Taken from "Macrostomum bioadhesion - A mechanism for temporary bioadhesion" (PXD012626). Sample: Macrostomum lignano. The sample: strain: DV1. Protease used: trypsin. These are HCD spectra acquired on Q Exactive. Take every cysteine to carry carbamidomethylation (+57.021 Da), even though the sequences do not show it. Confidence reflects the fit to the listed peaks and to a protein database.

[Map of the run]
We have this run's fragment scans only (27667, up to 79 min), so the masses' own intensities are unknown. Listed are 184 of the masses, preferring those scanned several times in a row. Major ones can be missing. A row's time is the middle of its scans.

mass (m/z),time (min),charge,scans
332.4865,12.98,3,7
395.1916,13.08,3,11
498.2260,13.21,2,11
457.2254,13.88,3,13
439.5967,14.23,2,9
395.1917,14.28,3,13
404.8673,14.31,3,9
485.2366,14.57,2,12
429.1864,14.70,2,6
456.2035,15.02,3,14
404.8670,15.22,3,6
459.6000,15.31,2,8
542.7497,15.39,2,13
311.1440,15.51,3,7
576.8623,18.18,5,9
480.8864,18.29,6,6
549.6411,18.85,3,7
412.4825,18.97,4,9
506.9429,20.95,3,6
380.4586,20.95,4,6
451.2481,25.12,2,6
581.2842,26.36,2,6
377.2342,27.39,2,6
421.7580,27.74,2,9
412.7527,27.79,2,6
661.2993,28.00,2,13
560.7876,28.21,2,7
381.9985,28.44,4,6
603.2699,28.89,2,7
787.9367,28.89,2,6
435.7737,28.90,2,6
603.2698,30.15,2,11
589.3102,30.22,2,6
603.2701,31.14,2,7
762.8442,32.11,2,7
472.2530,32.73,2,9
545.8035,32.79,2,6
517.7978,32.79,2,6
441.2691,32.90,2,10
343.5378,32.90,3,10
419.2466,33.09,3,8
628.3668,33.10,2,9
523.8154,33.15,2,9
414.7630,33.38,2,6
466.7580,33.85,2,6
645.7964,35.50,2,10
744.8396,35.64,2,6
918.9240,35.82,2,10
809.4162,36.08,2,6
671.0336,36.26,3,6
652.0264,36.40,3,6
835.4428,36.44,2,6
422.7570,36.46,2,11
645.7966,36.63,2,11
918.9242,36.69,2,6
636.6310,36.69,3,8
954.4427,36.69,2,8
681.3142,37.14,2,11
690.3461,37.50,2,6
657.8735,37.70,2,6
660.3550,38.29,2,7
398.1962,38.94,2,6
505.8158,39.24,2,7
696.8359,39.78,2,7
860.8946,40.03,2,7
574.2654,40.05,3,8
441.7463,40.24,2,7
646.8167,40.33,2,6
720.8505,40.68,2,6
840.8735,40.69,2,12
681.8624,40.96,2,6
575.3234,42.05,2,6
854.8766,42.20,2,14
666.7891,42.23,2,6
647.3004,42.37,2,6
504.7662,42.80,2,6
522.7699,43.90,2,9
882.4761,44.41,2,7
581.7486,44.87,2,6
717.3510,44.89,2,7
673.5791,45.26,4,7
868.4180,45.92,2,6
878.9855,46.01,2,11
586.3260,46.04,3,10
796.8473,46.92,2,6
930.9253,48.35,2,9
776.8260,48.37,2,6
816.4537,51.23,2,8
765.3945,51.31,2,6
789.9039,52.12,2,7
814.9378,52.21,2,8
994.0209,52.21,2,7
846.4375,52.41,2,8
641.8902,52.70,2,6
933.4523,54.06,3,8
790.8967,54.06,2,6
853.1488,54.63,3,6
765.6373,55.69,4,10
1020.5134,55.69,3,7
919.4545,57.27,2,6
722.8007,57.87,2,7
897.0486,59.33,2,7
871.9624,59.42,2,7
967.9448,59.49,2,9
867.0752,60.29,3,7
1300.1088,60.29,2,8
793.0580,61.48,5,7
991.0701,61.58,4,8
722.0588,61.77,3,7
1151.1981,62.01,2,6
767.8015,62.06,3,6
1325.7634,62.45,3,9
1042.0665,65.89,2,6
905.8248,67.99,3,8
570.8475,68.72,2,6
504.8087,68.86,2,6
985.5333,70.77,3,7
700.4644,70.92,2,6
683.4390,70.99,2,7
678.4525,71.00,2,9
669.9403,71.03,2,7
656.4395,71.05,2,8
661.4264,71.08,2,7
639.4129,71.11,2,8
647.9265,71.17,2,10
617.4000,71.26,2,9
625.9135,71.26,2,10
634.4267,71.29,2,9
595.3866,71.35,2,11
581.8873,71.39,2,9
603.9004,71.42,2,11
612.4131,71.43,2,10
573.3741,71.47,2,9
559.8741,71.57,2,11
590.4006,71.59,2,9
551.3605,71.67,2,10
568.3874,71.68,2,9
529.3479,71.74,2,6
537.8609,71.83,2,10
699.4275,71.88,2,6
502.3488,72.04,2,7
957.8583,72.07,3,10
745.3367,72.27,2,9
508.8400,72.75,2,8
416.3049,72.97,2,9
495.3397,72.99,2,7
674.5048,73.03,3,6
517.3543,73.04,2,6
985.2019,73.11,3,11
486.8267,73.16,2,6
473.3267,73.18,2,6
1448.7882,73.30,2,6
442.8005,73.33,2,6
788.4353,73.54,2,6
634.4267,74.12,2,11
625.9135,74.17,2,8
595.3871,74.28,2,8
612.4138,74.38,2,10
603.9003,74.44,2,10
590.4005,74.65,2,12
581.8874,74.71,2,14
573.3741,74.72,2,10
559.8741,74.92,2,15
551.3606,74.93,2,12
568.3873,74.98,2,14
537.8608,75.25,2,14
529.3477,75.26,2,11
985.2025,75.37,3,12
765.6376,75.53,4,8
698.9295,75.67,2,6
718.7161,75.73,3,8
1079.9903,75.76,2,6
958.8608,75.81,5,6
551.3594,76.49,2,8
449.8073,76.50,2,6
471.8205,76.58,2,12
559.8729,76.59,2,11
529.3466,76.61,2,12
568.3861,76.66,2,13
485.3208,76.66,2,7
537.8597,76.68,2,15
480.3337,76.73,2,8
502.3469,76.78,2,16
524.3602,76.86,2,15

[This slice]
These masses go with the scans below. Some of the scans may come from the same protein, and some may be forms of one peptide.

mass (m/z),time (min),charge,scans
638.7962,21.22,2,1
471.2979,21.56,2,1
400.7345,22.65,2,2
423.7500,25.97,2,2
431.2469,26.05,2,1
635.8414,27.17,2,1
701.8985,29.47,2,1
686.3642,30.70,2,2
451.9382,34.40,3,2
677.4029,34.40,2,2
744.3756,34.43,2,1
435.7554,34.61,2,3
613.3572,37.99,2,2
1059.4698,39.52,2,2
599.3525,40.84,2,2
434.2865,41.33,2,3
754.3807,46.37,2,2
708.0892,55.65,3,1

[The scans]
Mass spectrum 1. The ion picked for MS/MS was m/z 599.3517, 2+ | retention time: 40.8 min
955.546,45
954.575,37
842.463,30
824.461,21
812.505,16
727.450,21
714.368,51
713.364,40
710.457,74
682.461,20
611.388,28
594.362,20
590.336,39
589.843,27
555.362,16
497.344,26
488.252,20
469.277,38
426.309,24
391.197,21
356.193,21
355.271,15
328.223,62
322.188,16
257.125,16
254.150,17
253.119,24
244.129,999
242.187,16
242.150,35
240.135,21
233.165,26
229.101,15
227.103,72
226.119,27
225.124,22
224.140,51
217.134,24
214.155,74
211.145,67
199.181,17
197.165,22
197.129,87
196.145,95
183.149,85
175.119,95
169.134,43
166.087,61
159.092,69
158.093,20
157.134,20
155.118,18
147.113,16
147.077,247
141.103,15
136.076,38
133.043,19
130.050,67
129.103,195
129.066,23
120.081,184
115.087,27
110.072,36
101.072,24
Proposed sequence: KLLAANVPFPQ - 99%
Protein: 3-hydroxyacyl-CoA dehydrogenase type-2 (A0A1I8GUQ5)
Fragment matches: 147.077 (y1), 244.129 (y2), 391.197 (y3), 488.252 (y4), 242.187 (b2), 355.271 (b3), 426.309 (b4), 497.344 (b5), 611.388 (b6), 710.457 (b7), 954.575 (b9), 129.066 (y1-H2O), 130.050 (y1-NH3), 226.119 (y2-H2O), 227.103 (y2-NH3), 594.362 (b6-NH3), 469.277 (b9-NH3++), 682.461 (a7), 169.134 (int. VP-CO), 197.129 (int. VP), 257.125 (int. AAN), 356.193 (int. AANV), 101.072 (Imm-Q), 120.081 (Imm-F)

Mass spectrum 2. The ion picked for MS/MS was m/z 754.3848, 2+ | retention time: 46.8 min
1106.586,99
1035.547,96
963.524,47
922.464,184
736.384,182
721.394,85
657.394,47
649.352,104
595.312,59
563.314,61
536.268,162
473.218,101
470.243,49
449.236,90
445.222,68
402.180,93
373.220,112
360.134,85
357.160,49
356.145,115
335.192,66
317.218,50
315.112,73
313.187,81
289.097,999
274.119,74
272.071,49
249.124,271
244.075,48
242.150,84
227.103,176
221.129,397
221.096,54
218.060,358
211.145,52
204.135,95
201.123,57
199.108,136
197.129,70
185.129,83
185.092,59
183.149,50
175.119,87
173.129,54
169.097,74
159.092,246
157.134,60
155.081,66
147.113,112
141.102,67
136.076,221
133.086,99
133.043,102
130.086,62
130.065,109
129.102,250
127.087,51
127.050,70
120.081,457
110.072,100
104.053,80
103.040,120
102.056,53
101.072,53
Proposed sequence: CGALALWSLSNSTK - 99%
Protein: U-box domain-containing protein (BOX15_Mlig020657g3, A0A267FV62)
Fragment matches: 147.113 (y1), 335.192 (y3), 449.236 (y4), 536.268 (y5), 649.352 (y6), 736.384 (y7), 922.464 (y8), 1035.547 (y9), 1106.586 (y10), 218.060 (b2), 289.097 (b3), 402.180 (b4), 473.218 (b5), 129.102 (y1-H2O), 130.086 (y1-NH3), 133.043 (a1), 445.222 (a5), 242.150 (int. GAL), 313.187 (int. GALA), 159.092 (Imm-W)

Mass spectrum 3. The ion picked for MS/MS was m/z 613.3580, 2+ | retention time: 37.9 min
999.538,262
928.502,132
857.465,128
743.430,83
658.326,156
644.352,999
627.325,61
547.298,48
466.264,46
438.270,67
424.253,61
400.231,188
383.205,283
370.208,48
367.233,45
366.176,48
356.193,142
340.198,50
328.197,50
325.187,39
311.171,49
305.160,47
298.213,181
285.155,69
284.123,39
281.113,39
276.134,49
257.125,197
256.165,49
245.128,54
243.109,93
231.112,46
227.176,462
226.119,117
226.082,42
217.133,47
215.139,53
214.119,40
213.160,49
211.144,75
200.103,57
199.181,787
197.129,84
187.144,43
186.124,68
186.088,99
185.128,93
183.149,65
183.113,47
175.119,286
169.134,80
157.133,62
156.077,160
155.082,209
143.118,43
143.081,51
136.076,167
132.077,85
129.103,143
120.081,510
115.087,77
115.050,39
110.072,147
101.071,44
Proposed sequence: LLAANVPFPQR - 99%
Protein: 3-hydroxyacyl-CoA dehydrogenase type-2 (A0A1I8GUQ5)
Fragment matches: 175.119 (y1), 400.231 (y3), 547.298 (y4), 644.352 (y5), 857.465 (y7), 928.502 (y8), 999.538 (y9), 227.176 (b2), 298.213 (b3), 383.205 (y3-NH3), 627.325 (y5-NH3), 466.264 (b5-NH3), 199.181 (a2), 115.087 (int. AA-CO), 143.081 (int. AA), 157.133 (int. LA-CO), 169.134 (int. VP-CO), 185.128 (int. LA), 186.088 (int. AN), 186.124 (int. NV-CO), 197.129 (int. VP), 214.119 (int. NV), 217.133 (int. PF-CO), 226.119 (int. PQ), 245.128 (int. PF), 256.165 (int. LAA), 257.125 (int. AAN), 285.155 (int. ANV), 311.171 (int. NVP), 356.193 (int. AANV), 370.208 (int. LAAN), 101.071 (Imm-Q), 120.081 (Imm-F)

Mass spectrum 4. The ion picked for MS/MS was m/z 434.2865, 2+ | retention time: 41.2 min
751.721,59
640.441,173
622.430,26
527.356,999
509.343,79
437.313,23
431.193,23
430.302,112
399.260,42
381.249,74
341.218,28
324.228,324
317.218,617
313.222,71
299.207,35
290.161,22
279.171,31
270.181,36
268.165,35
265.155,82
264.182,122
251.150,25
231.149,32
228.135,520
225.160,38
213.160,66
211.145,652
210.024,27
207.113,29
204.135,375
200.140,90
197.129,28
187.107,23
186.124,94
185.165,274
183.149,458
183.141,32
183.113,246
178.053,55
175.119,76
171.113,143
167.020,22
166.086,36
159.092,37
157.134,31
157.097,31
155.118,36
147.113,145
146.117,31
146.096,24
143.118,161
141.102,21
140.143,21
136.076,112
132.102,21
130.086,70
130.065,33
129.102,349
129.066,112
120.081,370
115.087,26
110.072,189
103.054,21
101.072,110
Proposed sequence: AGVIPLLGK - 99%
Protein: U-box domain-containing protein (BOX15_Mlig020657g3, A0A267FV62)
Fragment matches: 147.113 (y1), 204.135 (y2), 317.218 (y3), 430.302 (y4), 527.356 (y5), 264.182 (y5++), 640.441 (y6), 129.066 (b2), 228.135 (b3), 341.218 (b4), 129.102 (y1-H2O), 130.086 (y1-NH3), 186.124 (y2-H2O), 187.107 (y2-NH3), 299.207 (y3-H2O), 101.072 (a2), 200.140 (a3), 313.222 (a4), 143.118 (int. LG-CO), 157.097 (int. GV), 171.113 (int. LG), 183.149 (int. IP-CO), 185.165 (int. VI-CO), 211.145 (int. IP), 213.160 (int. VI), 270.181 (int. GVI), 324.228 (int. IPL), 381.249 (int. PLLG), 437.313 (int. IPLL)

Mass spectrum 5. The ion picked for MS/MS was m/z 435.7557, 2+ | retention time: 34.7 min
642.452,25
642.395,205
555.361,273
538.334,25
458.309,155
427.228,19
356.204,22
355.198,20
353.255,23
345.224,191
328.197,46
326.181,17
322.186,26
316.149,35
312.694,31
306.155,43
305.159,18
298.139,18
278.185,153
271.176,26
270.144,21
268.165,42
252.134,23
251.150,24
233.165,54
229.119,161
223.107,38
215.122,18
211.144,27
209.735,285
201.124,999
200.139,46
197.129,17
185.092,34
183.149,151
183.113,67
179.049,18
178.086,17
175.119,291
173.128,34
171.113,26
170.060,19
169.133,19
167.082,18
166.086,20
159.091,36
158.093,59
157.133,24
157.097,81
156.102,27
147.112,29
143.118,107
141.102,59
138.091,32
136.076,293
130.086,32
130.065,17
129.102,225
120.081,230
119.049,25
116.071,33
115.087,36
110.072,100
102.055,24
Proposed sequence: DLSPIGIR - 98%
Protein: 3-hydroxyacyl-CoA dehydrogenase type-2 (A0A1I8GUQ5)
Fragment matches: 175.119 (y1), 345.224 (y3), 458.309 (y4), 555.361 (y5), 278.185 (y5++), 642.395 (y6), 229.119 (b2), 316.149 (b3), 158.093 (y1-NH3), 271.176 (y2-NH3), 328.197 (y3-NH3), 538.334 (y5-NH3), 312.694 (y6-H2O++), 298.139 (b3-H2O), 201.124 (a2), 143.118 (int. IG-CO), 157.097 (int. SP-CO), 167.082 (int. SP-H2O), 171.113 (int. IG), 183.149 (int. PI-CO), 185.092 (int. SP), 211.144 (int. PI), 268.165 (int. PIG), 355.198 (int. SPIG)

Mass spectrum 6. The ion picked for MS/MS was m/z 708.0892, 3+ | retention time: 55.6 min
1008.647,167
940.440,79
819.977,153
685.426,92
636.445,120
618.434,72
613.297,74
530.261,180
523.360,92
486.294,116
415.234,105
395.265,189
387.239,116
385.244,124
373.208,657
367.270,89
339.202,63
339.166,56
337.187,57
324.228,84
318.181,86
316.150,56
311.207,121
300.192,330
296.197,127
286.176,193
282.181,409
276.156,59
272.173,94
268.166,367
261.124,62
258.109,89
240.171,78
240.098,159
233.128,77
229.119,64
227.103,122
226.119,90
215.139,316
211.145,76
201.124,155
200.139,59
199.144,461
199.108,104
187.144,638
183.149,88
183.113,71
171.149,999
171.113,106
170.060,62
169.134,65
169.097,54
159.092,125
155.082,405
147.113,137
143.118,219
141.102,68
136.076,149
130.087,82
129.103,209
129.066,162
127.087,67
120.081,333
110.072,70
Proposed sequence: VVTIAPGLFDTPLLAKLPEK - 90%
Protein: 3-hydroxyacyl-CoA dehydrogenase type-2 (A0A1I8GUQ5)
Fragment matches: 147.113 (y1), 276.156 (y2), 373.208 (y3), 486.294 (y4), 685.426 (y6), 1008.647 (y9), 819.977 (y15++), 199.144 (b2), 300.192 (b3), 129.103 (y1-H2O), 130.087 (y1-NH3), 282.181 (b3-H2O), 395.265 (b4-H2O), 171.149 (a2), 226.119 (int. APG), 268.166 (int. PGL), 286.176 (int. TIA), 318.181 (int. GLF), 324.228 (int. PLL), 339.202 (int. IAPG), 385.244 (int. VTIA), 415.234 (int. PGLF), 523.360 (int. PLLAK), 530.261 (int. PGLFD), 636.445 (int. PLLAKL), 120.081 (Imm-F)

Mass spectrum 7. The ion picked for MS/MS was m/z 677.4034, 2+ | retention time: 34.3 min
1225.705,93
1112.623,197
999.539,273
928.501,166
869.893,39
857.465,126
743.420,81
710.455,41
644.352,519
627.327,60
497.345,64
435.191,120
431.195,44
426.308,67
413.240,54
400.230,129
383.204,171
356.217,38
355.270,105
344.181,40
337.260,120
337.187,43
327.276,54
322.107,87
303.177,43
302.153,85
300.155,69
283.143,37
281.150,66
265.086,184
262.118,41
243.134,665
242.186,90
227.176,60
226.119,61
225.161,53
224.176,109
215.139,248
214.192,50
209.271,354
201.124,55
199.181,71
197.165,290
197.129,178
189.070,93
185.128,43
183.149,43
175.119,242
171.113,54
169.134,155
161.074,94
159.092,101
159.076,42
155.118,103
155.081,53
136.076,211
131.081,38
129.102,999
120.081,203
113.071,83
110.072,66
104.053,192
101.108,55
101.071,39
Compared with scan 3, this peptide measures about 128.09 Da heavier. Shared peaks include that scan's y1, y3, y5, y7, y8 and y9. Shifted by that mass: scan 3's b2 to 355.270 (b3 here), b3 to 426.308 (b4 here).
Proposed sequence: KLLAANVPFPQR - 99%
Protein: 3-hydroxyacyl-CoA dehydrogenase type-2 (A0A1I8GUQ5)
Fragment matches: 175.119 (y1), 303.177 (y2), 400.230 (y3), 644.352 (y5), 743.420 (y6), 857.465 (y7), 928.501 (y8), 999.539 (y9), 1112.623 (y10), 1225.705 (y11), 242.186 (b2), 355.270 (b3), 426.308 (b4), 497.345 (b5), 710.455 (b7), 383.204 (y3-NH3), 627.327 (y5-NH3), 224.176 (b2-H2O), 225.161 (b2-NH3), 337.260 (b3-H2O), 101.108 (a1), 214.192 (a2), 327.276 (a3), 101.071 (Imm-Q), 120.081 (Imm-F)

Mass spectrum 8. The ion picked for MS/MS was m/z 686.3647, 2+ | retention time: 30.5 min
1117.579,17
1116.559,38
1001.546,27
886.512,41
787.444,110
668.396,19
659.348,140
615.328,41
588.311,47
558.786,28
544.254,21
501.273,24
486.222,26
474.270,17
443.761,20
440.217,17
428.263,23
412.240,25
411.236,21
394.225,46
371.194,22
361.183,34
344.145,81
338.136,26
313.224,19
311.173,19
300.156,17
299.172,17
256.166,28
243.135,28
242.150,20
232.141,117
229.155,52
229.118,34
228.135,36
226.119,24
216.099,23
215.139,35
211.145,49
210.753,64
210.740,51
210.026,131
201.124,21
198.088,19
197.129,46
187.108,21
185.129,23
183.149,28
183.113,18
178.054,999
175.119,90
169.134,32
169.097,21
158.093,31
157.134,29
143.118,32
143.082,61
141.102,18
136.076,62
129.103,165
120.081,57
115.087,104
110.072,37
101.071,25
Proposed sequence: AALDDVKANIEGR - 99%
Protein: Eukaryotic translation initiation factor 2 subunit 1 (BOX15_Mlig028716g2, A0A267GLA7)
Fragment matches: 175.119 (y1), 232.141 (y2), 361.183 (y3), 474.270 (y4), 588.311 (y5), 659.348 (y6), 787.444 (y7), 394.225 (y7++), 886.512 (y8), 443.761 (y8++), 1001.546 (y9), 501.273 (y9++), 1116.559 (y10), 558.786 (y10++), 615.328 (y11++), 143.082 (b2), 256.166 (b3), 371.194 (b4), 486.222 (b5), 158.093 (y1-NH3), 115.087 (a2), 299.172 (int. ANI), 300.156 (int. ALD), 344.145 (int. LDD)

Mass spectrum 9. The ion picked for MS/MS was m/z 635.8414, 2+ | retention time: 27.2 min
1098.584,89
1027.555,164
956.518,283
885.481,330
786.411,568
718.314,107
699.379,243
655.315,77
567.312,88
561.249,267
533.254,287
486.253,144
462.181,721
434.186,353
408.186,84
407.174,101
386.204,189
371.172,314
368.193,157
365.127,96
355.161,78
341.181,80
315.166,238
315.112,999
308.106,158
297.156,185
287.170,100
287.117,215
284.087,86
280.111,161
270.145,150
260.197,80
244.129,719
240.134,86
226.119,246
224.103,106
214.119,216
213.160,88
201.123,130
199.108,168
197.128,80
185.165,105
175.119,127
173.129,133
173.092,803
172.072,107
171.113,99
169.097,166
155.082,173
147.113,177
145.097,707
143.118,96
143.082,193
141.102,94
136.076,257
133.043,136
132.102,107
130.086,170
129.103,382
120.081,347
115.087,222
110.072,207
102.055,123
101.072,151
Proposed sequence: TAAAAVSGRPAADL - 99%
Protein: Uncharacterized protein (BOX15_Mlig030866g3, A0A267DYJ1)
Fragment matches: 132.102 (y1), 486.253 (y5), 699.379 (y7), 786.411 (y8), 885.481 (y9), 956.518 (y10), 1027.555 (y11), 1098.584 (y12), 173.092 (b2), 244.129 (b3), 315.166 (b4), 386.204 (b5), 155.082 (b2-H2O), 226.119 (b3-H2O), 297.156 (b4-H2O), 368.193 (b5-H2O), 145.097 (a2), 287.170 (a4), 214.119 (int. AAA), 240.134 (int. PAA), 355.161 (int. PAAD)

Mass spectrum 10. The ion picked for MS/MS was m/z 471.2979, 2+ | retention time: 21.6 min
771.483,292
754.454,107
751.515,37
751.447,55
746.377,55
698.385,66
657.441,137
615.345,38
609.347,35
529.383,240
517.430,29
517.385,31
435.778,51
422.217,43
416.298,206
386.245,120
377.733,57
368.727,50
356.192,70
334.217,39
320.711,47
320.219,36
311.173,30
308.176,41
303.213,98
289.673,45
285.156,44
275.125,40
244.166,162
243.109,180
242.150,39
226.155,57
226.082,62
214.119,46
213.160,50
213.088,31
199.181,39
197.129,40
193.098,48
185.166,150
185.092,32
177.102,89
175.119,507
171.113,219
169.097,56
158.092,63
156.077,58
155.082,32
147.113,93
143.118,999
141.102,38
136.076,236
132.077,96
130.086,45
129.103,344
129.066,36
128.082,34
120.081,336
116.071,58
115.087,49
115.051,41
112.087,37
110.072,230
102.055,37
Proposed sequence: AVNQILKR - 98%
Protein: Eukaryotic translation initiation factor 2 subunit 1 (BOX15_Mlig028716g2, A0A267GLA7)
Fragment matches: 175.119 (y1), 303.213 (y2), 416.298 (y3), 529.383 (y4), 657.441 (y5), 771.483 (y6), 386.245 (y6++), 435.778 (y7++), 171.113 (b2), 285.156 (b3), 158.092 (y1-NH3), 320.711 (y5-NH3++), 754.454 (y6-NH3), 377.733 (y6-NH3++), 143.118 (a2), 214.119 (int. VN), 242.150 (int. QI), 243.109 (int. NQ), 356.192 (int. NQI), 112.087 (Imm-R-NH3)

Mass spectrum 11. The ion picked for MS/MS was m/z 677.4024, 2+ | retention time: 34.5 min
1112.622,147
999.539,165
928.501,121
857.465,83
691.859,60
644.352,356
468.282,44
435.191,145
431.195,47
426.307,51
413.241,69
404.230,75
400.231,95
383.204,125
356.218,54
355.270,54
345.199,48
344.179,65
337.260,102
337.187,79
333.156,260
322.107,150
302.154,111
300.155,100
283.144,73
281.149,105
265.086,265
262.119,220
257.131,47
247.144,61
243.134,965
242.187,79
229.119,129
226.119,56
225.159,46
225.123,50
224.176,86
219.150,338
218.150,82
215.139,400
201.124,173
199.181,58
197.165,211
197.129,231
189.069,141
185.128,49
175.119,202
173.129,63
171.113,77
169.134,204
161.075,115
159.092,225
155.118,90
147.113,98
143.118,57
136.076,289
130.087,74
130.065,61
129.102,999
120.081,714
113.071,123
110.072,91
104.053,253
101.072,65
The same precursor as scan 7 and at about the same time. Shared peaks include scan 7's b4, y1, y3, y5, y7, y8, y9 and y10.
Proposed sequence: KLLAANVPFPQR - 99%
Protein: 3-hydroxyacyl-CoA dehydrogenase type-2 (A0A1I8GUQ5)
Fragment matches: 175.119 (y1), 400.231 (y3), 644.352 (y5), 857.465 (y7), 928.501 (y8), 999.539 (y9), 1112.622 (y10), 242.187 (b2), 355.270 (b3), 426.307 (b4), 383.204 (y3-NH3), 224.176 (b2-H2O), 225.159 (b2-NH3), 337.260 (b3-H2O), 101.072 (Imm-Q), 120.081 (Imm-F)

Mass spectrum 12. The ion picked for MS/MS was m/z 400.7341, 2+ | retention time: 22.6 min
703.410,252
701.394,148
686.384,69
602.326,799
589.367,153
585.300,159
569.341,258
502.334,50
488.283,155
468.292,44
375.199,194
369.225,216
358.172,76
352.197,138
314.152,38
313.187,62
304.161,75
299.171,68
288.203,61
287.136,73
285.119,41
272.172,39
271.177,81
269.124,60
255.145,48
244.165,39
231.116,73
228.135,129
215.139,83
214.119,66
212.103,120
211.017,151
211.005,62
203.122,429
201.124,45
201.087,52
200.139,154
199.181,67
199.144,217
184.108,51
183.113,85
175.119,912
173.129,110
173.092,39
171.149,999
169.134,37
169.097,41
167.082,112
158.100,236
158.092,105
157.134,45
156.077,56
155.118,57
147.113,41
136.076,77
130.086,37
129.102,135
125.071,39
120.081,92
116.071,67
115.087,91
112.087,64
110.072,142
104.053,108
Proposed sequence: VVNLAER - 99%
Protein: Uncharacterized protein (BOX15_Mlig030866g3, A0A267DYJ1)
Fragment matches: 175.119 (y1), 304.161 (y2), 375.199 (y3), 488.283 (y4), 602.326 (y5), 701.394 (y6), 199.144 (b2), 313.187 (b3), 158.092 (y1-NH3), 287.136 (y2-NH3), 358.172 (y3-NH3), 585.300 (y5-NH3), 171.149 (a2), 173.092 (int. AE-CO), 200.139 (int. NL-CO), 201.087 (int. AE), 214.119 (int. VN), 228.135 (int. NL), 299.171 (int. NLA), 112.087 (Imm-R-NH3)

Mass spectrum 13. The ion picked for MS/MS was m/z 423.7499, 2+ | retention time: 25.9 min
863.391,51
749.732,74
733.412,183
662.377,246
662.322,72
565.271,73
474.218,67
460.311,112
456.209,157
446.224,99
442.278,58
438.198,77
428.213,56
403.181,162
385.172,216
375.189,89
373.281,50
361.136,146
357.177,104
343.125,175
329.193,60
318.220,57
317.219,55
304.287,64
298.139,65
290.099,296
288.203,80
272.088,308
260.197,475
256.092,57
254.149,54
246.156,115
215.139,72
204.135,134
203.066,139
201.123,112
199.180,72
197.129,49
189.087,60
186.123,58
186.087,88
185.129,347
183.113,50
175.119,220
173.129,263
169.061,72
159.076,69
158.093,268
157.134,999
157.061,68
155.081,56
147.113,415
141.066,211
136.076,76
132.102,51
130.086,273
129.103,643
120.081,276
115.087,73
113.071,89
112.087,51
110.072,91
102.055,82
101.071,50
Proposed sequence: SVESALIK - 65% or other - 35%
Protein: Tektin (BOX15_Mlig003525g2, A0A267DHN2), if the peptide is right
Fragment matches: 147.113 (y1), 260.197 (y2), 373.281 (y3), 403.181 (b4), 474.218 (b5), 129.103 (y1-H2O), 130.086 (y1-NH3), 298.139 (b3-H2O), 385.172 (b4-H2O), 456.209 (b5-H2O), 375.189 (a4), 446.224 (a5), 102.055 (Imm-E)

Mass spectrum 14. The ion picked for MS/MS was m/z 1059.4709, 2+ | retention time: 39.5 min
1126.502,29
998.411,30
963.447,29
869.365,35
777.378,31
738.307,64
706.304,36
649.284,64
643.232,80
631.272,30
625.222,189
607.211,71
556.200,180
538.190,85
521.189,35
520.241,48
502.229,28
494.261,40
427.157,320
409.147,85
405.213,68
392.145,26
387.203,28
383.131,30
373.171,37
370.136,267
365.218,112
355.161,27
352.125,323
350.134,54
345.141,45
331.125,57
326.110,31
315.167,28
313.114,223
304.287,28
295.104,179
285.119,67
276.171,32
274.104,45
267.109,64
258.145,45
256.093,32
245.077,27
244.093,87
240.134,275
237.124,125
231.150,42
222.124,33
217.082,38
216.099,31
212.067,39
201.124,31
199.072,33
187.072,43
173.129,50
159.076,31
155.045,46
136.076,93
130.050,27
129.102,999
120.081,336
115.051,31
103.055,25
Proposed sequence: no reliable match

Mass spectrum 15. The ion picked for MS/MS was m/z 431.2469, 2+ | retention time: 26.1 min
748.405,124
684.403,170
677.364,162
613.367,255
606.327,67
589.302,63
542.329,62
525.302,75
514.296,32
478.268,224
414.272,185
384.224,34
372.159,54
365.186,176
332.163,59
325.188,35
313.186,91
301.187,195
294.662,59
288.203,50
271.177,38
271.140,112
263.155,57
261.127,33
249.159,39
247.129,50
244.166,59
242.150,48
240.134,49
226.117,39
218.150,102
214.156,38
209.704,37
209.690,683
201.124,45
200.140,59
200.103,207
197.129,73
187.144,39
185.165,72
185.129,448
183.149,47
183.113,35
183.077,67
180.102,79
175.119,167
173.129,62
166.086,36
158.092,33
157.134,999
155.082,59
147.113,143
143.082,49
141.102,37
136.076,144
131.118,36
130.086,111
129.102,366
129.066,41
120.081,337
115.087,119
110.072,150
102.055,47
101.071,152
Proposed sequence: LAAQLM[+15.9949]AK - 99%
Protein: 3-hydroxyacyl-CoA dehydrogenase type-2 (A0A1I8GUQ5)
Fragment matches: 147.113 (y1), 218.150 (y2), 365.186 (y3), 478.268 (y4), 606.327 (y5), 677.364 (y6), 748.405 (y7), 185.129 (b2), 384.224 (b4), 129.102 (y1-H2O), 130.086 (y1-NH3), 200.140 (y2-H2O), 201.124 (y2-NH3), 301.187 (y3-CH4SO), 414.272 (y4-CH4SO), 542.329 (y5-CH4SO), 589.302 (y5-NH3), 613.367 (y6-CH4SO), 684.403 (y7-CH4SO), 157.134 (a2), 271.140 (int. AAQ), 313.186 (int. AQL), 332.163 (int. LM[+15.9949]A), 101.071 (Imm-Q)

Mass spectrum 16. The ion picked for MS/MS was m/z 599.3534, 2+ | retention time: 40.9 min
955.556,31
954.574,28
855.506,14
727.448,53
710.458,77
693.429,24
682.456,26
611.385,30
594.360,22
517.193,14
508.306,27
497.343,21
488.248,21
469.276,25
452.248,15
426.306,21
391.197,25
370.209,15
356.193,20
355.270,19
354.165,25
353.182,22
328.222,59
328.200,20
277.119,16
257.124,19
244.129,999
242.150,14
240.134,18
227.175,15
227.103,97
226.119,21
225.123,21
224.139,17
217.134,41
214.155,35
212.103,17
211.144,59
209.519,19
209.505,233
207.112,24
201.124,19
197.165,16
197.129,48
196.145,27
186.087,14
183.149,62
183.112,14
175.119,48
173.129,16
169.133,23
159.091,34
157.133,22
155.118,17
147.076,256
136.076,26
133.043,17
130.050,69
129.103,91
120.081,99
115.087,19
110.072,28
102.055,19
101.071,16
The same precursor as scan 1 and at about the same time. Recurring here: scan 1's b5, b6, b7, b9, y1, y2, y3 and y4.
Proposed sequence: KLLAANVPFPQ - 99%
Protein: 3-hydroxyacyl-CoA dehydrogenase type-2 (A0A1I8GUQ5)
Fragment matches: 147.076 (y1), 244.129 (y2), 391.197 (y3), 488.248 (y4), 355.270 (b3), 426.306 (b4), 497.343 (b5), 611.385 (b6), 710.458 (b7), 954.574 (b9), 130.050 (y1-NH3), 226.119 (y2-H2O), 227.103 (y2-NH3), 594.360 (b6-NH3), 693.429 (b7-NH3), 469.276 (b9-NH3++), 682.456 (a7), 169.133 (int. VP-CO), 186.087 (int. AN), 197.129 (int. VP), 227.175 (int. LL), 257.124 (int. AAN), 356.193 (int. AANV), 370.209 (int. LAAN), 101.071 (Imm-Q), 120.081 (Imm-F)

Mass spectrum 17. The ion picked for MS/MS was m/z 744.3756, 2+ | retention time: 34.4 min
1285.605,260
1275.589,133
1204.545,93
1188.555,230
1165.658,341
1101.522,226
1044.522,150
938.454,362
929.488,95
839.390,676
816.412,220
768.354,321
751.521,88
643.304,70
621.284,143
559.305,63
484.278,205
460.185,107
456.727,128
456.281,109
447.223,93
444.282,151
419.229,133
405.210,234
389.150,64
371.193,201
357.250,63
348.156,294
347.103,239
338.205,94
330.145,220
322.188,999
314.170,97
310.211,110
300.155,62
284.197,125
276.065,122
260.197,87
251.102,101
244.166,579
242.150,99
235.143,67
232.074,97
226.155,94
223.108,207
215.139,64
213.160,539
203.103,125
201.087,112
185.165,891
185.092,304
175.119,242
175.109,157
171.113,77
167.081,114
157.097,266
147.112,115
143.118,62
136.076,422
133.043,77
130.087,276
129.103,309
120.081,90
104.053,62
Proposed sequence: VIACDLAGEDSLPK - 99%
Protein: 3-hydroxyacyl-CoA dehydrogenase type-2 (A0A1I8GUQ5)
Fragment matches: 147.112 (y1), 244.166 (y2), 357.250 (y3), 444.282 (y4), 559.305 (y5), 816.412 (y8), 929.488 (y9), 1044.522 (y10), 1204.545 (y11), 1275.589 (y12), 213.160 (b2), 284.197 (b3), 129.103 (y1-H2O), 130.087 (y1-NH3), 226.155 (y2-H2O), 185.165 (a2), 242.150 (int. LAG), 300.155 (int. DLA), 347.103 (int. ACD), 371.193 (int. LAGE), 389.150 (int. CDL), 460.185 (int. IACD), 133.043 (Imm-C(cam))

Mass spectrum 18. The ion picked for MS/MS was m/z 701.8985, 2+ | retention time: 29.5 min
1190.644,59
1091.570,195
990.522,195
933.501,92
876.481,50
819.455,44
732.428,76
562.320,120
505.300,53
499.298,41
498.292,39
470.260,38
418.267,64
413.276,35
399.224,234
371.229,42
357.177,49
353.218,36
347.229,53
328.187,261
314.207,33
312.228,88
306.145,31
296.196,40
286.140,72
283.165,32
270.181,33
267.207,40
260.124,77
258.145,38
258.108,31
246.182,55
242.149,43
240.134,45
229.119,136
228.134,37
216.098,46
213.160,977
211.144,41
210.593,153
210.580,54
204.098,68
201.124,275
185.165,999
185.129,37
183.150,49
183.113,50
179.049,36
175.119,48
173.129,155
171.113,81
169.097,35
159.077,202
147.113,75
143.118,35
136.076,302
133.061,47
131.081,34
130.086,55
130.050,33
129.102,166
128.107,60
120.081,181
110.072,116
Proposed sequence: VLVTGGGSGLGSATVK - 99%
Protein: 3-hydroxyacyl-CoA dehydrogenase type-2 (A0A1I8GUQ5)
Fragment matches: 147.113 (y1), 246.182 (y2), 347.229 (y3), 418.267 (y4), 505.300 (y5), 562.320 (y6), 732.428 (y8), 819.455 (y9), 876.481 (y10), 933.501 (y11), 990.522 (y12), 1091.570 (y13), 1190.644 (y14), 213.160 (b2), 312.228 (b3), 413.276 (b4), 129.102 (y1-H2O), 130.086 (y1-NH3), 185.165 (a2), 131.081 (int. TG-CO), 143.118 (int. GL-CO), 159.077 (int. TG), 171.113 (int. GL), 173.129 (int. VT-CO), 183.113 (int. VT-H2O), 201.124 (int. VT), 216.098 (int. TGG), 228.134 (int. GLG), 240.134 (int. VTG-H2O), 258.145 (int. VTG), 260.124 (int. SAT), 296.196 (int. LVT-H2O), 314.207 (int. LVT), 371.229 (int. LVTG)

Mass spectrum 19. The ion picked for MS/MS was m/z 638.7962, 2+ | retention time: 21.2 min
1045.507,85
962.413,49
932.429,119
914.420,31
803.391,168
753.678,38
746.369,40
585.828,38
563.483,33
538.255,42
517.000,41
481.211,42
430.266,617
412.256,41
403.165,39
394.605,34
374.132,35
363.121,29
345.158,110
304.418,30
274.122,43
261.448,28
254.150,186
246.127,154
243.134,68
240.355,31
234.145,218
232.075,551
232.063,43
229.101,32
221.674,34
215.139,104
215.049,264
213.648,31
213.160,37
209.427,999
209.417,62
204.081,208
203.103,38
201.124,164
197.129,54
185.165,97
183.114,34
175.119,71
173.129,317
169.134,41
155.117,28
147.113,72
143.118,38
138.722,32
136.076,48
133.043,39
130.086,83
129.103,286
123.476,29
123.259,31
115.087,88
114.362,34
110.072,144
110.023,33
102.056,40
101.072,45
Proposed sequence: ACLEGNSDPVSK - 99%
Protein: U-box domain-containing protein (BOX15_Mlig020657g3, A0A267FV62)
Fragment matches: 147.113 (y1), 234.145 (y2), 430.266 (y4), 746.369 (y7), 803.391 (y8), 932.429 (y9), 1045.507 (y10), 232.075 (b2), 345.158 (b3), 129.103 (y1-H2O), 130.086 (y1-NH3), 412.256 (y4-H2O), 914.420 (y9-H2O), 204.081 (a2), 374.132 (int. GNSD), 403.165 (int. CLE), 102.056 (Imm-E), 133.043 (Imm-C(cam))

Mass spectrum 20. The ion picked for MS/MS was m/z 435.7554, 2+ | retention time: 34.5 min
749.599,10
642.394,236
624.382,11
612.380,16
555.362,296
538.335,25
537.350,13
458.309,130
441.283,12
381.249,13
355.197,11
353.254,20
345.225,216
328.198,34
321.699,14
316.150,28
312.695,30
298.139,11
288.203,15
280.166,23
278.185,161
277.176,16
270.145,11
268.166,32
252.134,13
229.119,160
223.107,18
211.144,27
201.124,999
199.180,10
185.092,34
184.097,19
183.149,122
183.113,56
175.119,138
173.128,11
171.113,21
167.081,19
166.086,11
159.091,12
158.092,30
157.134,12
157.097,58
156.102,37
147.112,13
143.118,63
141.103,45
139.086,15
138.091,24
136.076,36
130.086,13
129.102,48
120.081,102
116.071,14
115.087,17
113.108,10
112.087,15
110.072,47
Same precursor as scan 5 and at about the same time. Shared peaks include scan 5's b2, b3, y1, y3, y4, y5, y5++ and y6.
Proposed sequence: DLSPIGIR - 99%
Protein: 3-hydroxyacyl-CoA dehydrogenase type-2 (A0A1I8GUQ5)
Fragment matches: 175.119 (y1), 288.203 (y2), 345.225 (y3), 458.309 (y4), 555.362 (y5), 278.185 (y5++), 642.394 (y6), 321.699 (y6++), 229.119 (b2), 316.150 (b3), 158.092 (y1-NH3), 328.198 (y3-NH3), 441.283 (y4-NH3), 538.335 (y5-NH3), 624.382 (y6-H2O), 312.695 (y6-H2O++), 298.139 (b3-H2O), 201.124 (a2), 143.118 (int. IG-CO), 157.097 (int. SP-CO), 167.081 (int. SP-H2O), 171.113 (int. IG), 183.149 (int. PI-CO), 185.092 (int. SP), 211.144 (int. PI), 268.166 (int. PIG), 355.197 (int. SPIG), 381.249 (int. PIGI), 112.087 (Imm-R-NH3)

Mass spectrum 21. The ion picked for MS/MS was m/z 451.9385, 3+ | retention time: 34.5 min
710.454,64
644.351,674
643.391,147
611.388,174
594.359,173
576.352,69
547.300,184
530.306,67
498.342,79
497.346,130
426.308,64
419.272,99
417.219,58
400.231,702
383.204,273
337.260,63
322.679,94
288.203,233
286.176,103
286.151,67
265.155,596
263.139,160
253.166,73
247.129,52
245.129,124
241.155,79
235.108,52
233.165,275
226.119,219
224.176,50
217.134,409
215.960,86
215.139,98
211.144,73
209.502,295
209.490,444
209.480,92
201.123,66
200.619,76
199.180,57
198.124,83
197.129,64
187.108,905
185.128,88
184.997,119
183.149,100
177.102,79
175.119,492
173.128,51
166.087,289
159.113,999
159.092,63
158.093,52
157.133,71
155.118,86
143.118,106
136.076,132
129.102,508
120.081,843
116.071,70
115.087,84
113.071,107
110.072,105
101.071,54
The same neutral mass as scan 7, in a different charge state and at about the same time. The peaks in common include scan 7's b4, b5, b7, y1, y3 and y5.
Proposed sequence: KLLAANVPFPQR - 99%
Protein: 3-hydroxyacyl-CoA dehydrogenase type-2 (A0A1I8GUQ5)
Fragment matches: 175.119 (y1), 400.231 (y3), 200.619 (y3++), 547.300 (y4), 644.351 (y5), 322.679 (y5++), 426.308 (b4), 497.346 (b5), 611.388 (b6), 710.454 (b7), 158.093 (y1-NH3), 286.151 (y2-NH3), 383.204 (y3-NH3), 224.176 (b2-H2O), 337.260 (b3-H2O), 594.359 (b6-NH3), 101.071 (Imm-Q), 120.081 (Imm-F)

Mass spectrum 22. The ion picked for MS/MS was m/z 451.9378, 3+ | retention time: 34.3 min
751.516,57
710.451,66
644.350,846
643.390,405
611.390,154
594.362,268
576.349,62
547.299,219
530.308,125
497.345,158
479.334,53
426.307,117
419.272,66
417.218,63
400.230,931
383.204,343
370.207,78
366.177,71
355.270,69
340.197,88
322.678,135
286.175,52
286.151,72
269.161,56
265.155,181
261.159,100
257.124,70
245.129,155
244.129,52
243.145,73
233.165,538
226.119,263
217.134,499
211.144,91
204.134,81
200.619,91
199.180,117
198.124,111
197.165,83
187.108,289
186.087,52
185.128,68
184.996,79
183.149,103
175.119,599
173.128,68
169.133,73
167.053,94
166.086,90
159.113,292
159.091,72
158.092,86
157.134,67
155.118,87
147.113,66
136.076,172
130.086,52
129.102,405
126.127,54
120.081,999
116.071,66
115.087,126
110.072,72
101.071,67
The same neutral mass as scan 7, at another charge and at about the same time. The peaks in common include scan 7's b3, b4, b5, b7, y1, y3 and y5.
Proposed sequence: KLLAANVPFPQR - 99%
Protein: 3-hydroxyacyl-CoA dehydrogenase type-2 (A0A1I8GUQ5)
Fragment matches: 175.119 (y1), 400.230 (y3), 200.619 (y3++), 547.299 (y4), 644.350 (y5), 322.678 (y5++), 355.270 (b3), 426.307 (b4), 497.345 (b5), 611.390 (b6), 710.451 (b7), 158.092 (y1-NH3), 286.151 (y2-NH3), 383.204 (y3-NH3), 169.133 (b3-H2O++), 479.334 (b5-H2O), 594.362 (b6-NH3), 157.134 (int. LA-CO), 185.128 (int. LA), 186.087 (int. AN), 198.124 (int. PQ-CO), 217.134 (int. PF-CO), 226.119 (int. PQ), 245.129 (int. PF), 257.124 (int. AAN), 370.207 (int. LAAN), 101.071 (Imm-Q), 120.081 (Imm-F)

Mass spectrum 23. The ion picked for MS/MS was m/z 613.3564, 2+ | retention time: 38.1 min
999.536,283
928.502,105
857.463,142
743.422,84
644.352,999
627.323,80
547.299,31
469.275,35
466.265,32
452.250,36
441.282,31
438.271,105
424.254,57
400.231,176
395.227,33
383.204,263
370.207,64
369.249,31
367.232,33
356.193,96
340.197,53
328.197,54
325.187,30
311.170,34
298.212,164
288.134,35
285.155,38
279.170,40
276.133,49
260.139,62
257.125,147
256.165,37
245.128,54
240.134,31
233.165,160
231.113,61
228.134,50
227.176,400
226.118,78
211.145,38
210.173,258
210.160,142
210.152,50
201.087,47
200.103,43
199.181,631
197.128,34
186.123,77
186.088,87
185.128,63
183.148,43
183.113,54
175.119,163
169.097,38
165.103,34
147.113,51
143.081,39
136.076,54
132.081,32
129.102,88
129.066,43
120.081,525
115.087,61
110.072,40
The same precursor as scan 3 and at about the same time. Shared peaks include scan 3's b3, y1, y3, y4, y5, y7, y8 and y9.
Proposed sequence: LLAANVPFPQR - 99%
Protein: 3-hydroxyacyl-CoA dehydrogenase type-2 (A0A1I8GUQ5)
Fragment matches: 175.119 (y1), 400.231 (y3), 547.299 (y4), 644.352 (y5), 743.422 (y6), 857.463 (y7), 928.502 (y8), 999.536 (y9), 227.176 (b2), 298.212 (b3), 369.249 (b4), 383.204 (y3-NH3), 627.323 (y5-NH3), 466.265 (b5-NH3), 199.181 (a2), 115.087 (int. AA-CO), 143.081 (int. AA), 185.128 (int. LA), 186.088 (int. AN), 197.128 (int. VP), 226.118 (int. PQ), 245.128 (int. PF), 256.165 (int. LAA), 257.125 (int. AAN), 285.155 (int. ANV), 311.170 (int. NVP), 356.193 (int. AANV), 370.207 (int. LAAN), 120.081 (Imm-F)

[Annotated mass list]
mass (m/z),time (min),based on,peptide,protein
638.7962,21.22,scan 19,ACLEGNSDPVSK,U-box domain-containing protein (A0A267FV62)
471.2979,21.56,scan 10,AVNQILKR,Eukaryotic translation initiation factor 2 subunit 1 (A0A267GLA7)
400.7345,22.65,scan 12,VVNLAER,Uncharacterized protein (A0A267DYJ1)
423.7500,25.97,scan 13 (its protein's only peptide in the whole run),SVESALIK (uncertain),"Tektin (A0A267DHN2), if the peptide is right (rests on one peptide)"
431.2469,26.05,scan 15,LAAQLM[+15.9949]AK,3-hydroxyacyl-CoA dehydrogenase type-2 (A0A1I8GUQ5)
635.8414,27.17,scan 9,TAAAAVSGRPAADL,Uncharacterized protein (A0A267DYJ1)
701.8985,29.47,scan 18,VLVTGGGSGLGSATVK,3-hydroxyacyl-CoA dehydrogenase type-2 (A0A1I8GUQ5)
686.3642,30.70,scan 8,AALDDVKANIEGR,Eukaryotic translation initiation factor 2 subunit 1 (A0A267GLA7)
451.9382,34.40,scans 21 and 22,KLLAANVPFPQR,3-hydroxyacyl-CoA dehydrogenase type-2 (A0A1I8GUQ5)
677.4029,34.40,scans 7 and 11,KLLAANVPFPQR,3-hydroxyacyl-CoA dehydrogenase type-2 (A0A1I8GUQ5)
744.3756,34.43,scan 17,VIACDLAGEDSLPK,3-hydroxyacyl-CoA dehydrogenase type-2 (A0A1I8GUQ5)
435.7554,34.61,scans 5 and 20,DLSPIGIR,3-hydroxyacyl-CoA dehydrogenase type-2 (A0A1I8GUQ5)
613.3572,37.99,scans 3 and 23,LLAANVPFPQR,3-hydroxyacyl-CoA dehydrogenase type-2 (A0A1I8GUQ5)
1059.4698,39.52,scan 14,unknown,-
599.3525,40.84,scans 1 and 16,KLLAANVPFPQ,3-hydroxyacyl-CoA dehydrogenase type-2 (A0A1I8GUQ5)
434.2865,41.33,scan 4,AGVIPLLGK,U-box domain-containing protein (A0A267FV62)
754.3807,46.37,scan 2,CGALALWSLSNSTK,U-box domain-containing protein (A0A267FV62)
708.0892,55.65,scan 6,VVTIAPGLFDTPLLAKLPEK,3-hydroxyacyl-CoA dehydrogenase type-2 (A0A1I8GUQ5)

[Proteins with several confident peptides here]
- Scans 1, 3, 5, 6, 7, 11, 15, 16, 17, 18, 20, 21, 22 and 23: 8 peptides of 3-hydroxyacyl-CoA dehydrogenase type-2 (A0A1I8GUQ5). These scans cover residues 24-39, 48-61, 136-143, 190-217 and 220-231 of its 266 residues.
- Scans 2, 4 and 19: 3 peptides of U-box domain-containing protein (BOX15_Mlig020657g3, A0A267FV62). These scans cover residues 130-141, 586-599 and 607-615 of its 1039 residues.
- Scans 8 and 10: 2 peptides of Eukaryotic translation initiation factor 2 subunit 1 (BOX15_Mlig028716g2, A0A267GLA7). These scans cover residues 111-118 and 256-268 of its 332 residues.
- Scans 9 and 12: 2 peptides of Uncharacterized protein (BOX15_Mlig030866g3, A0A267DYJ1). These scans cover residues 20-26 and 128-141 of its 241 residues.